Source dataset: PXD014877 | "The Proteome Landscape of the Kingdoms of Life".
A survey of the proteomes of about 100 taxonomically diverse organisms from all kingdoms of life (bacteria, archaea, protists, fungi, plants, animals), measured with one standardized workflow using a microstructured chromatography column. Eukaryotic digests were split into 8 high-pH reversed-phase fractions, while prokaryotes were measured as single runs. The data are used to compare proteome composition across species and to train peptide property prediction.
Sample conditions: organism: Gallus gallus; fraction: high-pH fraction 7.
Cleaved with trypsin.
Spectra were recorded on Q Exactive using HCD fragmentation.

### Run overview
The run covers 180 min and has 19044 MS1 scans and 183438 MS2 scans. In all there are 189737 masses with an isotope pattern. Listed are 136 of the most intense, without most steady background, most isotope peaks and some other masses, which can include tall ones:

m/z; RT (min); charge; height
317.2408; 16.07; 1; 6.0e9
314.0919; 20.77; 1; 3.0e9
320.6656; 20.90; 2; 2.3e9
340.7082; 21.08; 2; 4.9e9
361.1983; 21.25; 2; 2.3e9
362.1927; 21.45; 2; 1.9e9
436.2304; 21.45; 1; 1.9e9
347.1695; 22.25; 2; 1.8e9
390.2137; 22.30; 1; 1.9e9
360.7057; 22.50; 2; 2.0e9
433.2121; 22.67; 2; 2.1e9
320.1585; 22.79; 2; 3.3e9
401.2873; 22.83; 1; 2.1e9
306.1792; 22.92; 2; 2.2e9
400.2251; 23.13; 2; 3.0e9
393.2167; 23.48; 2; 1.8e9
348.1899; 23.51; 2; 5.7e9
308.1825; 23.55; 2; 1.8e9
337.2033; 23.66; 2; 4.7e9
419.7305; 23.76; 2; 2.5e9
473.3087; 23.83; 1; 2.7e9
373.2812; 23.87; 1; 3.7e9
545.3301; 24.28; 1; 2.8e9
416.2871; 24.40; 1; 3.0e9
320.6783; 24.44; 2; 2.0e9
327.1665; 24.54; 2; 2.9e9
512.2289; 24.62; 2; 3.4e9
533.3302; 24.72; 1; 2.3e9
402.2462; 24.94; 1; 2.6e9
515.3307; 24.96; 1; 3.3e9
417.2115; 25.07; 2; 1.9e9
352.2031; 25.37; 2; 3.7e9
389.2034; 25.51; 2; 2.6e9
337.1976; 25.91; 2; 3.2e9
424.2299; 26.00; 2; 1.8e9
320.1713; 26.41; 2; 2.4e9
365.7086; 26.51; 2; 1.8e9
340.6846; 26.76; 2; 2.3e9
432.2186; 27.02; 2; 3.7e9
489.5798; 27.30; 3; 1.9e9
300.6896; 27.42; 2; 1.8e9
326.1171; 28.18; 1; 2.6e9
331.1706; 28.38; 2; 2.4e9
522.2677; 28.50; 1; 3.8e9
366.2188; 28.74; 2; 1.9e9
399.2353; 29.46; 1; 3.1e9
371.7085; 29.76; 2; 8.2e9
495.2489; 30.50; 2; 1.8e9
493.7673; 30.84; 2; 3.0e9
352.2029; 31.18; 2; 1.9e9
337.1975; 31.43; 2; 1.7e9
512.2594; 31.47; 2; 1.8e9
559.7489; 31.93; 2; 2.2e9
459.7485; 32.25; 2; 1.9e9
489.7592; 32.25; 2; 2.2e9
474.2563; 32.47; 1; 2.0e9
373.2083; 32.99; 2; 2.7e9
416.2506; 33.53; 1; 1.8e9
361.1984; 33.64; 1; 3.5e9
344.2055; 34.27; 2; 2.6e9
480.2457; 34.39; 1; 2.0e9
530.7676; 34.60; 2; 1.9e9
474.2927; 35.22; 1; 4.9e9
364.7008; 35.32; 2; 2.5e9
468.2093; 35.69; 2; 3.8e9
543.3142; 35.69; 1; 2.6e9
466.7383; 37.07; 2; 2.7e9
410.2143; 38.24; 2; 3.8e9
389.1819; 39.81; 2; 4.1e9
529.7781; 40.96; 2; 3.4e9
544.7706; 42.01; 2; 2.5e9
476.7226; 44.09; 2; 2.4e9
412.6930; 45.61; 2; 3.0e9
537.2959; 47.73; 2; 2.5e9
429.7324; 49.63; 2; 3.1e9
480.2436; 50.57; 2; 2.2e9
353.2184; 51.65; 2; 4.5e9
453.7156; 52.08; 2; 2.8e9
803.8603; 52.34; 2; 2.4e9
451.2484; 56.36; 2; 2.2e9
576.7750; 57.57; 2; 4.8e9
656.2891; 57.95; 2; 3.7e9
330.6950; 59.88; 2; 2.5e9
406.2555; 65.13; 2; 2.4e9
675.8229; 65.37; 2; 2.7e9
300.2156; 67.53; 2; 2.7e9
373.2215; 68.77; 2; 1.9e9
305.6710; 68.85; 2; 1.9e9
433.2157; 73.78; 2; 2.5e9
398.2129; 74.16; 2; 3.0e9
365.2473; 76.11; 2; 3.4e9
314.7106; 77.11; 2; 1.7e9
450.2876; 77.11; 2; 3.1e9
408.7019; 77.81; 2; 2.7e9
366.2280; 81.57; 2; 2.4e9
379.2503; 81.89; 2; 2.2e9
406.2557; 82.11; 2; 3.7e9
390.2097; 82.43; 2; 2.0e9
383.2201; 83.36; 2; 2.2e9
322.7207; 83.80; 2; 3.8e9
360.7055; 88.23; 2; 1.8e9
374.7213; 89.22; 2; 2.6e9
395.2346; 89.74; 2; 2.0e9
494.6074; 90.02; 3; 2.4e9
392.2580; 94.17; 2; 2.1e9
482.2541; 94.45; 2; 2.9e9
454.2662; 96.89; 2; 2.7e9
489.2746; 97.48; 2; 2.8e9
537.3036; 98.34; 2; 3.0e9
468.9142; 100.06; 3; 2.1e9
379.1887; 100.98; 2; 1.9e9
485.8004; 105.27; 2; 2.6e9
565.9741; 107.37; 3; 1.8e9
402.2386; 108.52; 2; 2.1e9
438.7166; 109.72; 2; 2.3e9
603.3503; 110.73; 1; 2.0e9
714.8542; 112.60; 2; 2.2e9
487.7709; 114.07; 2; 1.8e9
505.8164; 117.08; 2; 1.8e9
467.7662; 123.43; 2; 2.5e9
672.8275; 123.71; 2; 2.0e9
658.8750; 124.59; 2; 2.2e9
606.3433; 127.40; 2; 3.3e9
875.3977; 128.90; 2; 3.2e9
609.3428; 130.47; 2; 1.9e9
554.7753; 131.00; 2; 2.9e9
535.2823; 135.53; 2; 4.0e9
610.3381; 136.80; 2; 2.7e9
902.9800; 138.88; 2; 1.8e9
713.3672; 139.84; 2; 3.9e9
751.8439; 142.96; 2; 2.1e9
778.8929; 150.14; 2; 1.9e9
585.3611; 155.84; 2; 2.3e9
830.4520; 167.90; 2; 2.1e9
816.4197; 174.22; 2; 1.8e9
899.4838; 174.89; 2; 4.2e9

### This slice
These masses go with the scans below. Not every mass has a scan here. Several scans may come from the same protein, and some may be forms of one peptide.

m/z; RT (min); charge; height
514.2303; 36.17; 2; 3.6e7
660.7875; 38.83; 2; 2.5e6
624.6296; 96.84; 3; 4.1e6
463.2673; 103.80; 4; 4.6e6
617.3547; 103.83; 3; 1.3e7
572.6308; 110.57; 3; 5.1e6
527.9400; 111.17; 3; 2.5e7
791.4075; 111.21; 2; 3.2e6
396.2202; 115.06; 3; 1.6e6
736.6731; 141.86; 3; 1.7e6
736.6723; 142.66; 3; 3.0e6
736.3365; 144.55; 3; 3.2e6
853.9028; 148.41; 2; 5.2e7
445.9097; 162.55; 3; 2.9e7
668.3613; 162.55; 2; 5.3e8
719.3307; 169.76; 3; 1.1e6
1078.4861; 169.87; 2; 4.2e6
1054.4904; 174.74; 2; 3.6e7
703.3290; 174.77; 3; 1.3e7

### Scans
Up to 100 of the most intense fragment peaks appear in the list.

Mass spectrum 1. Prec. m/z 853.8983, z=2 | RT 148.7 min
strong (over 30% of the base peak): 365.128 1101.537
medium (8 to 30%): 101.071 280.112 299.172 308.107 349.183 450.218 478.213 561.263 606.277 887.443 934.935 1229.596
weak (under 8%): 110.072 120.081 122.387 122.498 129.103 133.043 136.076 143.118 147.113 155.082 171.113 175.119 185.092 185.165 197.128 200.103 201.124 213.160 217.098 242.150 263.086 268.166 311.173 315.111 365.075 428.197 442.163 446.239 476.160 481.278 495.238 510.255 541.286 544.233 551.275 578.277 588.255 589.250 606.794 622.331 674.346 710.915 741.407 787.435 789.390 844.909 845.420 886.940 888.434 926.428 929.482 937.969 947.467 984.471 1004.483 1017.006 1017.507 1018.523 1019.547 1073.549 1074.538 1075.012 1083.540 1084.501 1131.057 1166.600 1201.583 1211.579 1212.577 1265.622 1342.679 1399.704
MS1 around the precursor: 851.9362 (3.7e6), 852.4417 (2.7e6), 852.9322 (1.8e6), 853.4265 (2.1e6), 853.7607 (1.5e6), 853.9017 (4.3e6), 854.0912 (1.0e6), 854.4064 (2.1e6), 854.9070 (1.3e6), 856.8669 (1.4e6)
Match: C[+57.0215]FGLQPGC[+57.0215]LLPDSSR (0.90)
Assigned peaks:
175.119: y1+
349.183: y3+
561.263: y5+
674.346: y6+
787.435: y7+
947.467: y8+
1004.483: y9+
1101.537: y10+
551.275: y10++
1229.596: y11+
1342.679: y12+
1399.704: y13+
308.107: b2+
365.128: b3+
478.213: b4+
606.277: b5+
544.233: y5-NH3+
1084.501: y10-NH3+
1211.579: y11-H2O+
1212.577: y11-NH3+
606.794: y11-NH3++
588.255: b5-H2O+
589.250: b5-NH3+
133.043: a1+
280.112: a2+
450.218: a4+
578.277: a5+
143.118: GL-CO internal
155.082: PG internal
171.113: GL internal
242.150: LQ internal
299.172: GLQ internal
315.111: PGC[+57.0215] internal
428.197: PGC[+57.0215]L internal
446.239: FGLQ internal
101.071: Imm-Q
120.081: Imm-F

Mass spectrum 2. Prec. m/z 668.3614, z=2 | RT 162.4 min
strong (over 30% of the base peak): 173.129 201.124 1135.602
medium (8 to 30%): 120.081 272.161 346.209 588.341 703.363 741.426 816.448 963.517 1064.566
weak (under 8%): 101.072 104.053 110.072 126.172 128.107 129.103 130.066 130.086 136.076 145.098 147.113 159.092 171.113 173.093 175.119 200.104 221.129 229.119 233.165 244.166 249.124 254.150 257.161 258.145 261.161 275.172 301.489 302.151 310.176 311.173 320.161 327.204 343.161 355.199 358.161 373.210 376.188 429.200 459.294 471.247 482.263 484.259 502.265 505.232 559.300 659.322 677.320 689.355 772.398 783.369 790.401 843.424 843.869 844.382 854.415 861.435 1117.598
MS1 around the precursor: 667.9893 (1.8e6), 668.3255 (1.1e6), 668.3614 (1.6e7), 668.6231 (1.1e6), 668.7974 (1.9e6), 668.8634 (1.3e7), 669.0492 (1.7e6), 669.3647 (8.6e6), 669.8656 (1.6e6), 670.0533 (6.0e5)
Match: TVATFLDELAQK (0.99)
Assigned peaks:
147.113: y1+
275.172: y2+
346.209: y3+
459.294: y4+
588.341: y5+
703.363: y6+
816.448: y7+
963.517: y8+
482.263: y8++
1064.566: y9+
1135.602: y10+
201.124: b2+
272.161: b3+
373.210: b4+
129.103: y1-H2O+
130.086: y1-NH3+
257.161: y2-H2O+
258.145: y2-NH3+
1117.598: y10-H2O+
559.300: y10-H2O++
254.150: b3-H2O+
355.199: b4-H2O+
502.265: b5-H2O+
173.129: a2+
244.166: a3+
145.098: AT-CO internal
171.113: VA internal
173.093: AT internal
200.104: AQ internal
221.129: TF-CO internal
229.119: LD internal
233.165: FL-CO internal
249.124: TF internal
261.161: FL internal
302.151: ATF-H2O internal
320.161: ATF internal
358.161: LDE internal
376.188: FLD internal
429.200: DELA internal
471.247: LDEL internal
505.232: FLDE internal
101.072: Imm-Q
120.081: Imm-F

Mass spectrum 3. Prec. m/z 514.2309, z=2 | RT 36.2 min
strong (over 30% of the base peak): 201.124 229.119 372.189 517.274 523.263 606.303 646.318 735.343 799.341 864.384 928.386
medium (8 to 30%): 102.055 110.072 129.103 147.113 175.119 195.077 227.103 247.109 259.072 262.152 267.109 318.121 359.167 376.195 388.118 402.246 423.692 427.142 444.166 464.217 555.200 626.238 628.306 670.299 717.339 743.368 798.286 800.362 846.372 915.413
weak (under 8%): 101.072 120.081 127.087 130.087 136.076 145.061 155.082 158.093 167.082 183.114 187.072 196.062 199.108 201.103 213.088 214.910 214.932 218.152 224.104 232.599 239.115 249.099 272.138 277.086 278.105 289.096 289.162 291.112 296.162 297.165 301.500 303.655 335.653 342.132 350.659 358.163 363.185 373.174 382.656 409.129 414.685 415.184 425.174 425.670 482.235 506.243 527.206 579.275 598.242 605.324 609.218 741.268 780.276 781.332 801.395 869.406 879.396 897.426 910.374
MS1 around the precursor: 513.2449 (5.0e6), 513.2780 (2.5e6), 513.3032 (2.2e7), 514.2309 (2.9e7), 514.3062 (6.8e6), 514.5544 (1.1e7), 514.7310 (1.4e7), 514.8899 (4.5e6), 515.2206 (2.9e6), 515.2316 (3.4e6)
Match: VEEM[+15.9949]FNSR (0.98)
Assigned peaks:
175.119: y1+
262.152: y2+
376.195: y3+
523.263: y4+
670.299: y5+
335.653: y5++
799.341: y6+
928.386: y7+
229.119: b2+
358.163: b3+
158.093: y1-NH3+
359.167: y3-NH3+
606.303: y5-CH4SO+
303.655: y5-CH4SO++
735.343: y6-CH4SO+
781.332: y6-H2O+
864.384: y7-CH4SO+
910.374: y7-H2O+
201.124: a2+
482.235: p-CH4SO++
102.055: Imm-E
120.081: Imm-F

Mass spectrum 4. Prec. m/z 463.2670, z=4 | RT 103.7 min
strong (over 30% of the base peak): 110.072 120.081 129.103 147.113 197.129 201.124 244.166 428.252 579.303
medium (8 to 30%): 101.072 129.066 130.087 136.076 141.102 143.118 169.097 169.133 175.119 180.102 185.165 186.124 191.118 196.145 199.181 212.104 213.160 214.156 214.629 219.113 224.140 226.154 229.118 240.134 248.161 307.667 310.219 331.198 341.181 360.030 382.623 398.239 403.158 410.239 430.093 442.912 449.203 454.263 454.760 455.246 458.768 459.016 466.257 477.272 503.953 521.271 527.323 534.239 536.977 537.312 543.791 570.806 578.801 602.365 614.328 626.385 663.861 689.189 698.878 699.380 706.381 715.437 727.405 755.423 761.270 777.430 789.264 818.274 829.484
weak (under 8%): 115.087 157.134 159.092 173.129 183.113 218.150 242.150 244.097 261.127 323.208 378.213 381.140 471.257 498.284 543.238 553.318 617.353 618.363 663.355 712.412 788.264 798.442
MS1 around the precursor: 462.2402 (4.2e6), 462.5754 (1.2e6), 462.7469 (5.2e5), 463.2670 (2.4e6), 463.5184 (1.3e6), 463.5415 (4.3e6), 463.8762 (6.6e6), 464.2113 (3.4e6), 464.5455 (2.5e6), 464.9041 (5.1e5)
Match: QIVLAK[+57.0215]VDQALHTQTK (0.90)
Assigned peaks:
147.113: y1+
248.161: y2+
477.272: y4+
614.328: y5+
307.667: y5++
727.405: y6+
798.442: y7+
521.271: y9++
570.806: y10++
663.355: y11++
698.878: y12++
466.257: y12+++
755.423: y13++
503.953: y13+++
378.213: y13++++
536.977: y14+++
242.150: b2+
129.103: y1-H2O+
130.087: y1-NH3+
180.102: y3-NH3++
455.246: y8-NH3++
224.140: b2-H2O+
323.208: b3-H2O+
454.263: b8-NH3++
553.318: b10-H2O++
101.072: a1+
214.156: a2+
458.768: p-H2O++++
459.016: p-NH3++++
617.353: p+++
471.257: AK[+57.0215]VD internal
110.072: Imm-H
537.312: y14+++ isotope
663.861: y11++ isotope
699.380: y12++ isotope

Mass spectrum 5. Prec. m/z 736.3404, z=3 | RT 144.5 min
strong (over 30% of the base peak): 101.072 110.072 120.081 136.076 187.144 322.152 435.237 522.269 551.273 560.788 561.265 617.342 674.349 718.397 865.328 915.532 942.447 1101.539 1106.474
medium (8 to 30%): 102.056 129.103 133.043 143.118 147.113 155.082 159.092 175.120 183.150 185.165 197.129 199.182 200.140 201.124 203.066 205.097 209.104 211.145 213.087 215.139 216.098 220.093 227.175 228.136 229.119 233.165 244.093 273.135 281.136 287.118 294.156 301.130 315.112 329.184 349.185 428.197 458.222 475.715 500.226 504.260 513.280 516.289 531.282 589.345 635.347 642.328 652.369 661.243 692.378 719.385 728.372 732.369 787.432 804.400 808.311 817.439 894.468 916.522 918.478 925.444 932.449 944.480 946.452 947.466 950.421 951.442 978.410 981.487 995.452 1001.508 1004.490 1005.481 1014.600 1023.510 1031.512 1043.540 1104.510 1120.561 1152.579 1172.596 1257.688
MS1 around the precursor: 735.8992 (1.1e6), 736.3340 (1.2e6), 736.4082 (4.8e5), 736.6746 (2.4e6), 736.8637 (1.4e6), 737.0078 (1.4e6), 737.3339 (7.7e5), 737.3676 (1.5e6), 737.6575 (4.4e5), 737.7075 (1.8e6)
Match: unknown

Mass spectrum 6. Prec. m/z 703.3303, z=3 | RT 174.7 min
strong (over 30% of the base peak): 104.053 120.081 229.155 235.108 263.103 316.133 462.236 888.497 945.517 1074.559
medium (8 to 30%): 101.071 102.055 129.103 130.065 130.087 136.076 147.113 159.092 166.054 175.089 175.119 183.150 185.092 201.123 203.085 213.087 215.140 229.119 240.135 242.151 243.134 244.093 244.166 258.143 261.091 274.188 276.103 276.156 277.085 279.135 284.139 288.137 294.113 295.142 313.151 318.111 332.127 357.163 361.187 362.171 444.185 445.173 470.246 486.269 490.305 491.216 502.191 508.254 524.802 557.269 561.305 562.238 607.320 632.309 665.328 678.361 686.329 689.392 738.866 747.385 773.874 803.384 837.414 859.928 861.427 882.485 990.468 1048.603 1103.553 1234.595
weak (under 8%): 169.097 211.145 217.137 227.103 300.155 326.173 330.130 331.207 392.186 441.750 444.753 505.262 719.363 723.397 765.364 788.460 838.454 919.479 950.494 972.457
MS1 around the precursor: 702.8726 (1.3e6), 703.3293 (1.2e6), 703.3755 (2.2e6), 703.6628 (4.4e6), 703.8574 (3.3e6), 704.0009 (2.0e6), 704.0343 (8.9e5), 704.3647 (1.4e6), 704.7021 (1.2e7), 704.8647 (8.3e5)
Match: DFVEAPSQMLENWVWEK (0.99)
Assigned peaks:
147.113: y1+
276.156: y2+
462.236: y3+
561.305: y4+
747.385: y5+
861.427: y6+
990.468: y7+
1103.553: y8+
1234.595: y9+
773.874: y12++
263.103: b2+
362.171: b3+
491.216: b4+
129.103: y1-H2O+
130.087: y1-NH3+
258.143: y2-H2O+
972.457: y7-H2O+
765.364: y12-NH3++
235.108: a2+
295.142: PSQ-H2O internal
300.155: VEA internal
313.151: PSQ internal
101.071: Imm-Q
102.055: Imm-E
104.053: Imm-M
120.081: Imm-F
159.092: Imm-W

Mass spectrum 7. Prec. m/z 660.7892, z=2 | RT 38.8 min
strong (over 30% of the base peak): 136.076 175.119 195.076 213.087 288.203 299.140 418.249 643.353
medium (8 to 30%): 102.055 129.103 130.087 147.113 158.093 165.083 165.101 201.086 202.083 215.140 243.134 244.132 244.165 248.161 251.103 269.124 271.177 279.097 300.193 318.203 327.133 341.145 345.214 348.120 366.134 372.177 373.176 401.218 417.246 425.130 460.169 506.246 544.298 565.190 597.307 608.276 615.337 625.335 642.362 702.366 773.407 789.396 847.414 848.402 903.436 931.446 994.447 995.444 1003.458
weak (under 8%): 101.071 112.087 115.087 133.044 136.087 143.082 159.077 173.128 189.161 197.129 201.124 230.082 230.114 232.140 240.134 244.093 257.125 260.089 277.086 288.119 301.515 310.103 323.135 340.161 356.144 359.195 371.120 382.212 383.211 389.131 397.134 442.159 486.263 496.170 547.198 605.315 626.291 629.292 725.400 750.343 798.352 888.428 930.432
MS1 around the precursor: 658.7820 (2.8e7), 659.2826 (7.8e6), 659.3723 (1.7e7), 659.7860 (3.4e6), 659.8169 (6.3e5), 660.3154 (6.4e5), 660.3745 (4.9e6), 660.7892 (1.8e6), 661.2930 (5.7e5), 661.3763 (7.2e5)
Match: YYM[+15.9949]NQVEETK (0.90)
Assigned peaks:
147.113: y1+
248.161: y2+
506.246: y4+
605.315: y5+
847.414: y7+
994.447: y8+
327.133: b2+
129.103: y1-H2O+
130.087: y1-NH3+
359.195: y3-H2O+
299.140: a2+
101.071: Imm-Q
102.055: Imm-E
136.076: Imm-Y

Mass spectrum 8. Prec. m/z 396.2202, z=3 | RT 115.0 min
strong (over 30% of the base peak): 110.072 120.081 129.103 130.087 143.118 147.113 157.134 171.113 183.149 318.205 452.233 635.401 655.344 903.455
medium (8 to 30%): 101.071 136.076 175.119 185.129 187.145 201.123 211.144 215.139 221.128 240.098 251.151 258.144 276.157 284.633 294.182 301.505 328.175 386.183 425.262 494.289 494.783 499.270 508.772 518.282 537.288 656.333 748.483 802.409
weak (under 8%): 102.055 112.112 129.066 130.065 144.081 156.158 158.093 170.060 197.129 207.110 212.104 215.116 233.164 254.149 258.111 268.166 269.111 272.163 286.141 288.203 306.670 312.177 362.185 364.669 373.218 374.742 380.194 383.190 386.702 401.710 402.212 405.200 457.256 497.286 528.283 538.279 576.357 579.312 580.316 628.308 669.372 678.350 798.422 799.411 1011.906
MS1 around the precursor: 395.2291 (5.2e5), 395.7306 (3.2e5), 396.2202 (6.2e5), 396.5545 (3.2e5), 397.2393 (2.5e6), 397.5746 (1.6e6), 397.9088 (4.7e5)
Match: LGLTFHLEEK (0.99)
Assigned peaks:
147.113: y1+
276.157: y2+
405.200: y3+
518.282: y4+
655.344: y5+
328.175: y5++
802.409: y6+
401.710: y6++
903.455: y7+
452.233: y7++
508.772: y8++
537.288: y9++
171.113: b2+
669.372: b6+
129.103: y1-H2O+
130.087: y1-NH3+
258.144: y2-H2O+
528.283: y9-H2O++
143.118: a2+
187.145: LT-CO internal
197.129: LT-H2O internal
215.139: LT internal
251.151: HL internal
254.149: GLT-H2O internal
272.163: GLT internal
362.185: HLE-H2O internal
380.194: HLE internal
386.183: TFH internal
499.270: LTFH internal
102.055: Imm-E
110.072: Imm-H
120.081: Imm-F

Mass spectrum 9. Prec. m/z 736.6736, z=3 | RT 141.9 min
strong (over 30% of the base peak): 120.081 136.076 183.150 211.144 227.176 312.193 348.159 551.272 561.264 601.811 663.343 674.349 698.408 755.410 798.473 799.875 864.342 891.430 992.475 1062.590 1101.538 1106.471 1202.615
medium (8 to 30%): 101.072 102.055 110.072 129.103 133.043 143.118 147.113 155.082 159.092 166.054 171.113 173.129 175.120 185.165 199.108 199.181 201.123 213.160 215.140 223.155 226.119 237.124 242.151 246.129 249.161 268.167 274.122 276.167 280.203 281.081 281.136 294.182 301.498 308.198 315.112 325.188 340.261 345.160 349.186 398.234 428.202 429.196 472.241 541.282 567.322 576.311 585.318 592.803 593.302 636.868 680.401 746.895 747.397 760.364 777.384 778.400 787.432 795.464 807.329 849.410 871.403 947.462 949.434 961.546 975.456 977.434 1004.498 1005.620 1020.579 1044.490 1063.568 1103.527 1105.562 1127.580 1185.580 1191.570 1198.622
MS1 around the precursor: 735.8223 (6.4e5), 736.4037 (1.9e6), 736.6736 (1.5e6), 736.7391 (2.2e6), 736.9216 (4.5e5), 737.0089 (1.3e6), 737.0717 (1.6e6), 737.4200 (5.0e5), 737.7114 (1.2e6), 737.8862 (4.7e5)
Match: YGHAAC[+57.0215]FGLQ[+0.9840]PGC[+57.0215]LLPDSSR at M+1 (0.90)
Assigned peaks:
175.120: y1+
349.186: y3+
561.264: y5+
281.136: y5++
674.349: y6+
787.432: y7+
947.462: y8+
1004.498: y9+
1101.538: y10+
551.272: y10++
429.196: b4+
807.329: b7+
864.342: b8+
977.434: b9+
1106.471: b10+
949.434: a9+
315.112: PGC[+57.0215] internal
541.282: PGC[+57.0215]LL internal
110.072: Imm-H
120.081: Imm-F
133.043: Imm-C(cam)
136.076: Imm-Y

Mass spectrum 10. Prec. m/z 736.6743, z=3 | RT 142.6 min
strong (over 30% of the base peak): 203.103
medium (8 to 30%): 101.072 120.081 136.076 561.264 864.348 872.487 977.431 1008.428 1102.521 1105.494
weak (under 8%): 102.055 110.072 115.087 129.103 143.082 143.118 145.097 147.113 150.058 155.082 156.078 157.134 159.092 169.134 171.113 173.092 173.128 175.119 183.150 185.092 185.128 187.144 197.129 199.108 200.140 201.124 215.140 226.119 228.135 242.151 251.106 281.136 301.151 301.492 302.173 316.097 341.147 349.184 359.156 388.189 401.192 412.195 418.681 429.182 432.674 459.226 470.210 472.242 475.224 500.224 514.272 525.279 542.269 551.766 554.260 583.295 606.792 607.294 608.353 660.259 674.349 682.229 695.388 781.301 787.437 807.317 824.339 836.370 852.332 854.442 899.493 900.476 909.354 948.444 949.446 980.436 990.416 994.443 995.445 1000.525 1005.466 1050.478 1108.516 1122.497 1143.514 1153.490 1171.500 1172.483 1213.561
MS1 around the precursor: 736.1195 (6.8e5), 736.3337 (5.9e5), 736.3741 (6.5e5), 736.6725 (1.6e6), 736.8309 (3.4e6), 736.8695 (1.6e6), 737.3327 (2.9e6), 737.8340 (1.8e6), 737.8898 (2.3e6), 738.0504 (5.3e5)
Match: YGHAAC[+57.0215]FGLQPGC[+57.0215]LLPDSSR at M+2 (0.70); alternatively YGHAAC[+57.0215]FGLQ[+0.9840]PGC[+57.0215]LLPDSSR at M+1 (0.20)
Assigned peaks, taking the likeliest candidate:
175.119: y1+
349.184: y3+
561.264: y5+
281.136: y5++
674.349: y6+
787.437: y7+
429.182: b4+
500.224: b5+
660.259: b6+
807.317: b7+
864.348: b8+
432.674: b8++
977.431: b9+
1105.494: b10+
542.269: y10-H2O++
606.792: y11-NH3++
401.192: a4+
101.072: Imm-Q
110.072: Imm-H
120.081: Imm-F
136.076: Imm-Y
607.294: y11-NH3++ isotope

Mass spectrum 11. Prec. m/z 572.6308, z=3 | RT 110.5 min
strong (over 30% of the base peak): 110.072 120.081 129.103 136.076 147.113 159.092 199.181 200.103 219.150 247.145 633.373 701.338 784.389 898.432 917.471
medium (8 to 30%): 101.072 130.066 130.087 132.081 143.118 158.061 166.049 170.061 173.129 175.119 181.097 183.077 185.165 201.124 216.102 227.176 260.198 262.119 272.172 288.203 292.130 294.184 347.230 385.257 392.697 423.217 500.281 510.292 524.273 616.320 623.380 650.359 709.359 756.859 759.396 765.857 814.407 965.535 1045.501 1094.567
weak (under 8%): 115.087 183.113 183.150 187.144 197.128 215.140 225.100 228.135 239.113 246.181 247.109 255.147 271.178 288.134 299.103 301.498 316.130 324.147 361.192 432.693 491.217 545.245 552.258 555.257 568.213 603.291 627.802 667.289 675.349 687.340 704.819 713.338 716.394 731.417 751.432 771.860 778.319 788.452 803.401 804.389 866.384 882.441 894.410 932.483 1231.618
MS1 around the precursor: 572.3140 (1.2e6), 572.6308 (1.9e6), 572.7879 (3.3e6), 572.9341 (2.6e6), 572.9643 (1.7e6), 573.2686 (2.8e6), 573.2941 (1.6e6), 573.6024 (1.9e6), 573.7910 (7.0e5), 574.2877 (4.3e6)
Match: AQVWHEDVQLYTVK (0.99)
Assigned peaks:
147.113: y1+
246.181: y2+
347.230: y3+
510.292: y4+
623.380: y5+
751.432: y6+
965.535: y8+
1094.567: y9+
1231.618: y10+
616.320: y10++
709.359: y11++
200.103: b2+
866.384: b7+
129.103: y1-H2O+
130.087: y1-NH3+
814.407: y13-NH3++
183.077: b2-NH3+
271.178: a3+
423.217: VWH internal
552.258: VWHE internal
568.213: WHED internal
101.072: Imm-Q
110.072: Imm-H
136.076: Imm-Y
159.092: Imm-W

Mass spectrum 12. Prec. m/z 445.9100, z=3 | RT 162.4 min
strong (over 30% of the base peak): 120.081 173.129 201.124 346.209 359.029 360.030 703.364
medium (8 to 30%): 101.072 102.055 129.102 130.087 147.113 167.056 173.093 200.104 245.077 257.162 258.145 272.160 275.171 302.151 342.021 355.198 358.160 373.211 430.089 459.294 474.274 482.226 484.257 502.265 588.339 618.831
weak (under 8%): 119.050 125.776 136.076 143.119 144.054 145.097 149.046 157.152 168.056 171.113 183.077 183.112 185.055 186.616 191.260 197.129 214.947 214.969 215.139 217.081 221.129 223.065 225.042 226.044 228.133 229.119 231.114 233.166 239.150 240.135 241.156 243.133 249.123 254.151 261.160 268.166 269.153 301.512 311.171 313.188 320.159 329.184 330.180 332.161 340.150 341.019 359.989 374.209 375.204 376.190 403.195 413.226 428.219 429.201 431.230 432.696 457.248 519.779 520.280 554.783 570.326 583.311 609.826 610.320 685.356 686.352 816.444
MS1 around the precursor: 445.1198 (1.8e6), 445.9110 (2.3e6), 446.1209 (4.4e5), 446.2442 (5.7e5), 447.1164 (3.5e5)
Same neutral mass as scan 2, in a different charge state and at about the same time. Shared peaks include that scan's b4+, y1+, y2+, y3+, y4+, y5+, y6+ and y7+.
Match: TVATFLDELAQK (0.99)
Assigned peaks:
147.113: y1+
275.171: y2+
346.209: y3+
459.294: y4+
588.339: y5+
703.364: y6+
816.444: y7+
201.124: b2+
272.160: b3+
373.211: b4+
520.280: b5+
129.102: y1-H2O+
130.087: y1-NH3+
257.162: y2-H2O+
258.145: y2-NH3+
329.184: y3-NH3+
570.326: y5-H2O+
685.356: y6-H2O+
183.112: b2-H2O+
254.151: b3-H2O+
355.198: b4-H2O+
502.265: b5-H2O+
173.129: a2+
143.119: VA-CO internal
145.097: AT-CO internal
171.113: VA internal
173.093: AT internal
200.104: AQ internal
215.139: EL-CO internal
217.081: DE-CO internal
221.129: TF-CO internal
229.119: LD internal
231.114: TF-H2O internal
233.166: FL-CO internal
243.133: EL internal
245.077: DE internal
249.123: TF internal
261.160: FL internal
302.151: ATF-H2O internal
313.188: LAQ internal
320.159: ATF internal
340.150: LDE-H2O internal
358.160: LDE internal
376.190: FLD internal
429.201: DELA internal
101.072: Imm-Q
102.055: Imm-E
120.081: Imm-F

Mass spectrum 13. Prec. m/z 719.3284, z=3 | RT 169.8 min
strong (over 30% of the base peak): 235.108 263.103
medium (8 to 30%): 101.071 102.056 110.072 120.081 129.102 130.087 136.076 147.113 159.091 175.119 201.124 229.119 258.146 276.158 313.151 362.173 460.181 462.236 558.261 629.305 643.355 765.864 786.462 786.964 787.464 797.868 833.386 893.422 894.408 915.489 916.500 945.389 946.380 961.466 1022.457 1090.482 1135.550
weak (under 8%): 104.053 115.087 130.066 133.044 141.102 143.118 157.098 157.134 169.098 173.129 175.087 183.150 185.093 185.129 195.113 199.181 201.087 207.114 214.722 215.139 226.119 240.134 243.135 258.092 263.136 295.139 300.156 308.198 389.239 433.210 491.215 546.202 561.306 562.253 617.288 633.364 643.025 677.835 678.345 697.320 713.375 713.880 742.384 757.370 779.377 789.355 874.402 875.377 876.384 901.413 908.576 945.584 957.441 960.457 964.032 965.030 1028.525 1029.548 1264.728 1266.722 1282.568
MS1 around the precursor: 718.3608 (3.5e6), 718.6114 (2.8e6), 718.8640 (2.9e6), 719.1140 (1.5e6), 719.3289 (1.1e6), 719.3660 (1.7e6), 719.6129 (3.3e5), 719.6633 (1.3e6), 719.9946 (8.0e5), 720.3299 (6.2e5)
Relative to scan 6, the neutral mass is about 47.99 Da heavier. Recurring here: scan 6's b2+, b3+, b4+, y1+, y2+, y3+ and y4+. Moved by the same mass, divided by the ion's charge: that scan's y12++ to 797.868.
Match: DFVEAPSQM[+15.9949]LENW[+31.9898]VWEK (0.90)
Assigned peaks:
147.113: y1+
276.158: y2+
462.236: y3+
561.306: y4+
779.377: y5+
893.422: y6+
1022.457: y7+
1135.550: y8+
797.868: y12++
833.386: y13++
263.103: b2+
362.173: b3+
491.215: b4+
562.253: b5+
874.402: b8+
129.102: y1-H2O+
130.087: y1-NH3+
258.146: y2-H2O+
876.384: y6-NH3+
765.864: y12-CH4SO++
789.355: y12-NH3++
957.441: b9-CH4SO+
235.108: a2+
141.102: AP-CO internal
157.098: PS-CO internal
169.098: AP internal
185.093: PS internal
201.087: EA internal
201.124: VE-CO internal
215.139: LE-CO internal
229.119: VE internal
243.135: LE internal
295.139: PSQ-H2O internal
300.156: VEA internal
313.151: PSQ internal
101.071: Imm-Q
102.056: Imm-E
104.053: Imm-M
120.081: Imm-F
159.091: Imm-W

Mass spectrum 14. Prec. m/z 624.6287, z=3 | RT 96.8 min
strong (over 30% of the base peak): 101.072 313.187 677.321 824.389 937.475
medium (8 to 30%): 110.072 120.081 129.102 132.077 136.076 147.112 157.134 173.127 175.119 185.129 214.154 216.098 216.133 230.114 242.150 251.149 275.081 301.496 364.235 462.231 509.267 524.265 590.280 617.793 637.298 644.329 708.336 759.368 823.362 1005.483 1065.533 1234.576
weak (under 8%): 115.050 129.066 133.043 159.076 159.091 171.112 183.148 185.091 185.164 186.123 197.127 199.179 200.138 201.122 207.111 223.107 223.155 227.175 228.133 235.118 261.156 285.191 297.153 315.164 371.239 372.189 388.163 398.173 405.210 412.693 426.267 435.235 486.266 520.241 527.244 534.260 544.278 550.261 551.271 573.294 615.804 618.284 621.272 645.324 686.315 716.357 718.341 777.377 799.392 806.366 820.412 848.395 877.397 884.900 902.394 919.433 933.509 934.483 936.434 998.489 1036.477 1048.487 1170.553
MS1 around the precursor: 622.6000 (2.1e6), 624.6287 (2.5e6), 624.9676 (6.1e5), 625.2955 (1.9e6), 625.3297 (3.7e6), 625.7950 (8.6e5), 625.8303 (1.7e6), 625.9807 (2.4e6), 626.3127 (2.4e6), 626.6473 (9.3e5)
Match: NC[+57.0215]ILHPGGSLDASDM[+15.9949]LR (0.99)
Assigned peaks:
175.119: y1+
435.235: y3+
550.261: y4+
637.298: y5+
708.336: y6+
823.362: y7+
1234.576: y12+
617.793: y12++
686.315: y13++
799.392: y15++
275.081: b2+
388.163: b3+
936.434: b9+
618.284: b12++
371.239: y3-CH4SO+
486.266: y4-CH4SO+
759.368: y7-CH4SO+
919.433: y8-NH3+
1005.483: y9-H2O+
677.321: y13-H2O++
621.272: b5-NH3+
718.341: b6-NH3+
315.164: GGSL internal
364.235: ILH internal
524.265: C[+57.0215]ILH internal
527.244: PGGSLD internal
110.072: Imm-H
133.043: Imm-C(cam)
Likely interfering peptide: ALQIFSQGTER (2+), giving b2+ 185.129, b3+ 313.187, y3+ 405.210, b4+ 426.267, y4+ 462.231, y7+ 824.389, y8+ 937.475, y9+ 1065.533

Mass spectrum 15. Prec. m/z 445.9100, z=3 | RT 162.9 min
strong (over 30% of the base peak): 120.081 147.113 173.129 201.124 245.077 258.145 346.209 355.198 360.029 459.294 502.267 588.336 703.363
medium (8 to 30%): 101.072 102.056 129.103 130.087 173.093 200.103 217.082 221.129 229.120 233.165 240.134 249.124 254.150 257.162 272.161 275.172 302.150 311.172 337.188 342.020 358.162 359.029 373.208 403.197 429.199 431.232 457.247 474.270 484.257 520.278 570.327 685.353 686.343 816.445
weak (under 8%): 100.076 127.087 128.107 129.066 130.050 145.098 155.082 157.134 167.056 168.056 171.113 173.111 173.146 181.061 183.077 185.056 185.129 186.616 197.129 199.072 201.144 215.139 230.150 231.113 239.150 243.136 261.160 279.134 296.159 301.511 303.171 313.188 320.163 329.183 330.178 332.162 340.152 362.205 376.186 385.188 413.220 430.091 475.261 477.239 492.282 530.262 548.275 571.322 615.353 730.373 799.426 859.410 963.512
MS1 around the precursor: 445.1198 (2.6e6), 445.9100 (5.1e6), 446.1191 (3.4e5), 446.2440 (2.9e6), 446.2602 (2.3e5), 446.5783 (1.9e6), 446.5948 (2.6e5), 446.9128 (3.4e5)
The same precursor as scan 12. The peaks in common include that scan's b5+, y1+, y2+, y3+, y4+, y5+, y6+ and y7+.
Match: TVATFLDELAQK (0.99)
Assigned peaks:
147.113: y1+
275.172: y2+
346.209: y3+
459.294: y4+
230.150: y4++
588.336: y5+
703.363: y6+
816.445: y7+
963.512: y8+
201.124: b2+
272.161: b3+
373.208: b4+
520.278: b5+
129.103: y1-H2O+
130.087: y1-NH3+
257.162: y2-H2O+
258.145: y2-NH3+
329.183: y3-NH3+
570.327: y5-H2O+
685.353: y6-H2O+
686.343: y6-NH3+
799.426: y7-NH3+
254.150: b3-H2O+
355.198: b4-H2O+
502.267: b5-H2O+
615.353: b6-H2O+
730.373: b7-H2O+
173.129: a2+
492.282: a5+
145.098: AT-CO internal
155.082: AT-H2O internal
157.134: LA-CO internal
171.113: VA internal
173.093: AT internal
185.129: LA internal
200.103: AQ internal
215.139: EL-CO internal
217.082: DE-CO internal
221.129: TF-CO internal
229.120: LD internal
231.113: TF-H2O internal
233.165: FL-CO internal
243.136: EL internal
245.077: DE internal
249.124: TF internal
261.160: FL internal
302.150: ATF-H2O internal
313.188: LAQ internal
320.163: ATF internal
340.152: LDE-H2O internal
358.162: LDE internal
362.205: TFL internal
376.186: FLD internal
429.199: DELA internal
101.072: Imm-Q
102.056: Imm-E
120.081: Imm-F

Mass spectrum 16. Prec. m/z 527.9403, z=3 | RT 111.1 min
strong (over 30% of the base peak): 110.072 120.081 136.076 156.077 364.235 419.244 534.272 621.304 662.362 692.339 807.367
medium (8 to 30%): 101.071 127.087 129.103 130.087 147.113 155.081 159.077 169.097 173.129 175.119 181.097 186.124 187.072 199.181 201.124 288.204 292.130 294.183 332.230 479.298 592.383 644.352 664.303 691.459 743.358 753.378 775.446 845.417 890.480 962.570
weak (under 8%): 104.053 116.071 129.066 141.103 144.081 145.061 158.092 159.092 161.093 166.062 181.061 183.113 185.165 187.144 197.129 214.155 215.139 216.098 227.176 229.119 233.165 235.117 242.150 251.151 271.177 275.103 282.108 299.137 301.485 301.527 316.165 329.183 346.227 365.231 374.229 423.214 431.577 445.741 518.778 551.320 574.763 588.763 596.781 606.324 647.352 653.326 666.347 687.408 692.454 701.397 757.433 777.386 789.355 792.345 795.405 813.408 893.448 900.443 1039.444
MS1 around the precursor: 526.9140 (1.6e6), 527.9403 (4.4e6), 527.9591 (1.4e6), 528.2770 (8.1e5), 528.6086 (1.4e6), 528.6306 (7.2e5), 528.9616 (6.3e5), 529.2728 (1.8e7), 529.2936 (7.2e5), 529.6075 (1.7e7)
Match: ILHPGGSLDASDMLR (0.99)
Assigned peaks:
175.119: y1+
288.204: y2+
419.244: y3+
534.272: y4+
621.304: y5+
692.339: y6+
807.367: y7+
227.176: b2+
364.235: b3+
662.362: b7+
775.446: b8+
890.480: b9+
445.741: b9++
158.092: y1-NH3+
271.177: y2-NH3+
789.355: y7-H2O+
346.227: b3-H2O+
644.352: b7-H2O+
757.433: b8-H2O+
199.181: a2+
127.087: PG-CO internal
145.061: GS internal
155.081: PG internal
159.077: AS internal
173.129: SL-CO internal
183.113: SL-H2O internal
187.072: DA internal
201.124: SL internal
229.119: LD internal
251.151: LH internal
299.137: PGGS internal
104.053: Imm-M
110.072: Imm-H

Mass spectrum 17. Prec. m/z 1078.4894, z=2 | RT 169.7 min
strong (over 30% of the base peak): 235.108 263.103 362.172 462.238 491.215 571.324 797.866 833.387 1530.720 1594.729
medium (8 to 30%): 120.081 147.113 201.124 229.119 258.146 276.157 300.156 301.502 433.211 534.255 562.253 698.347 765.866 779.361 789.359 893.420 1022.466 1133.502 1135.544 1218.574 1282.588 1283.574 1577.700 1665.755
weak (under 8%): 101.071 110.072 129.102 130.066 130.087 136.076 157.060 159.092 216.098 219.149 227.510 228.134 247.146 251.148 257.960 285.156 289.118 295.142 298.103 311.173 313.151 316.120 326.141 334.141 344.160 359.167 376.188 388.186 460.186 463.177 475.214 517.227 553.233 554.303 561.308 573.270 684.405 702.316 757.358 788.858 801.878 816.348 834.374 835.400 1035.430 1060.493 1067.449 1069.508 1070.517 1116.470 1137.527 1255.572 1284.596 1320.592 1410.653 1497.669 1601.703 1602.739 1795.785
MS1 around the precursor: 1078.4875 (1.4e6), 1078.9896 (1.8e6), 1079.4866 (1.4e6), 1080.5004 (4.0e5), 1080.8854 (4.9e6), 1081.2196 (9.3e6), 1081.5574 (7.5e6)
Same neutral mass as scan 13, at another charge and at about the same time. Shared peaks include scan 13's y2+, y3+, y4+, y6+, y7+, y8+, y12++ and y13++.
Match: DFVEAPSQM[+15.9949]LENW[+31.9898]VWEK (0.90)
Assigned peaks:
147.113: y1+
276.157: y2+
462.238: y3+
561.308: y4+
893.420: y6+
1022.466: y7+
1135.544: y8+
1282.588: y9+
1410.653: y10+
1497.669: y11+
1594.729: y12+
797.866: y12++
1665.755: y13+
833.387: y13++
263.103: b2+
362.172: b3+
491.215: b4+
562.253: b5+
129.102: y1-H2O+
130.087: y1-NH3+
258.146: y2-H2O+
1530.720: y12-CH4SO+
1577.700: y12-NH3+
765.866: y12-CH4SO++
788.858: y12-H2O++
789.359: y12-NH3++
344.160: b3-H2O+
1070.517: b10-CH4SO+
235.108: a2+
534.255: a5+
201.124: VE-CO internal
216.098: SQ internal
219.149: FV-CO internal
229.119: VE internal
247.146: FV internal
295.142: PSQ-H2O internal
300.156: VEA internal
313.151: PSQ internal
376.188: FVE internal
460.186: PSQM[+15.9949] internal
573.270: PSQM[+15.9949]L internal
702.316: PSQM[+15.9949]LE internal
101.071: Imm-Q
120.081: Imm-F
159.092: Imm-W

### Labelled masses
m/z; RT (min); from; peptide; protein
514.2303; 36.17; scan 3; VEEM[+15.9949]FNSR; THOP1
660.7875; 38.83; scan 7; YYM[+15.9949]NQVEETK; THOP1
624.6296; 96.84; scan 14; NC[+57.0215]ILHPGGSLDASDM[+15.9949]LR; THOP1
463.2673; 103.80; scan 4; QIVLAK[+57.0215]VDQALHTQTK; THOP1
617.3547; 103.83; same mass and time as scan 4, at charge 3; QIVLAK[+57.0215]VDQALHTQTK; THOP1
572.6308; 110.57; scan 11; AQVWHEDVQLYTVK; THOP1
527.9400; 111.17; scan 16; ILHPGGSLDASDMLR; THOP1
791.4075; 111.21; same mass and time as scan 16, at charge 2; ILHPGGSLDASDMLR; THOP1
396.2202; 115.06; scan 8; LGLTFHLEEK; THOP1
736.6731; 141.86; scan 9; YGHAAC[+57.0215]FGLQ[+0.9840]PGC[+57.0215]LLPDSSR at M+1; THOP1
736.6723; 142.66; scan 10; YGHAAC[+57.0215]FGLQPGC[+57.0215]LLPDSSR at M+2 (uncertain); THOP1
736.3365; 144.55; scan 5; unknown; -
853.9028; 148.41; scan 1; C[+57.0215]FGLQPGC[+57.0215]LLPDSSR; THOP1
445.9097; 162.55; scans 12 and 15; TVATFLDELAQK; THOP1
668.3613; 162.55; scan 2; TVATFLDELAQK; THOP1
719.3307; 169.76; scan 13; DFVEAPSQM[+15.9949]LENW[+31.9898]VWEK; THOP1
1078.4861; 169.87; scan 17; DFVEAPSQM[+15.9949]LENW[+31.9898]VWEK; THOP1
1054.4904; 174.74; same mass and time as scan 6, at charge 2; DFVEAPSQMLENWVWEK; THOP1
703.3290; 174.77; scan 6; DFVEAPSQMLENWVWEK; THOP1

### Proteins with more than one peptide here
- Scans 1, 2, 3, 4, 6, 7, 8, 9, 10, 11, 12, 13, 14, 15, 16 and 17: 11 peptides of Thimet oligopeptidase (THOP1, A0A8V1A9D7). These scans cover residues 238-245, 288-299, 337-346, 375-398, 420-439, 497-513, 552-567 and 641-657 of its 686 residues.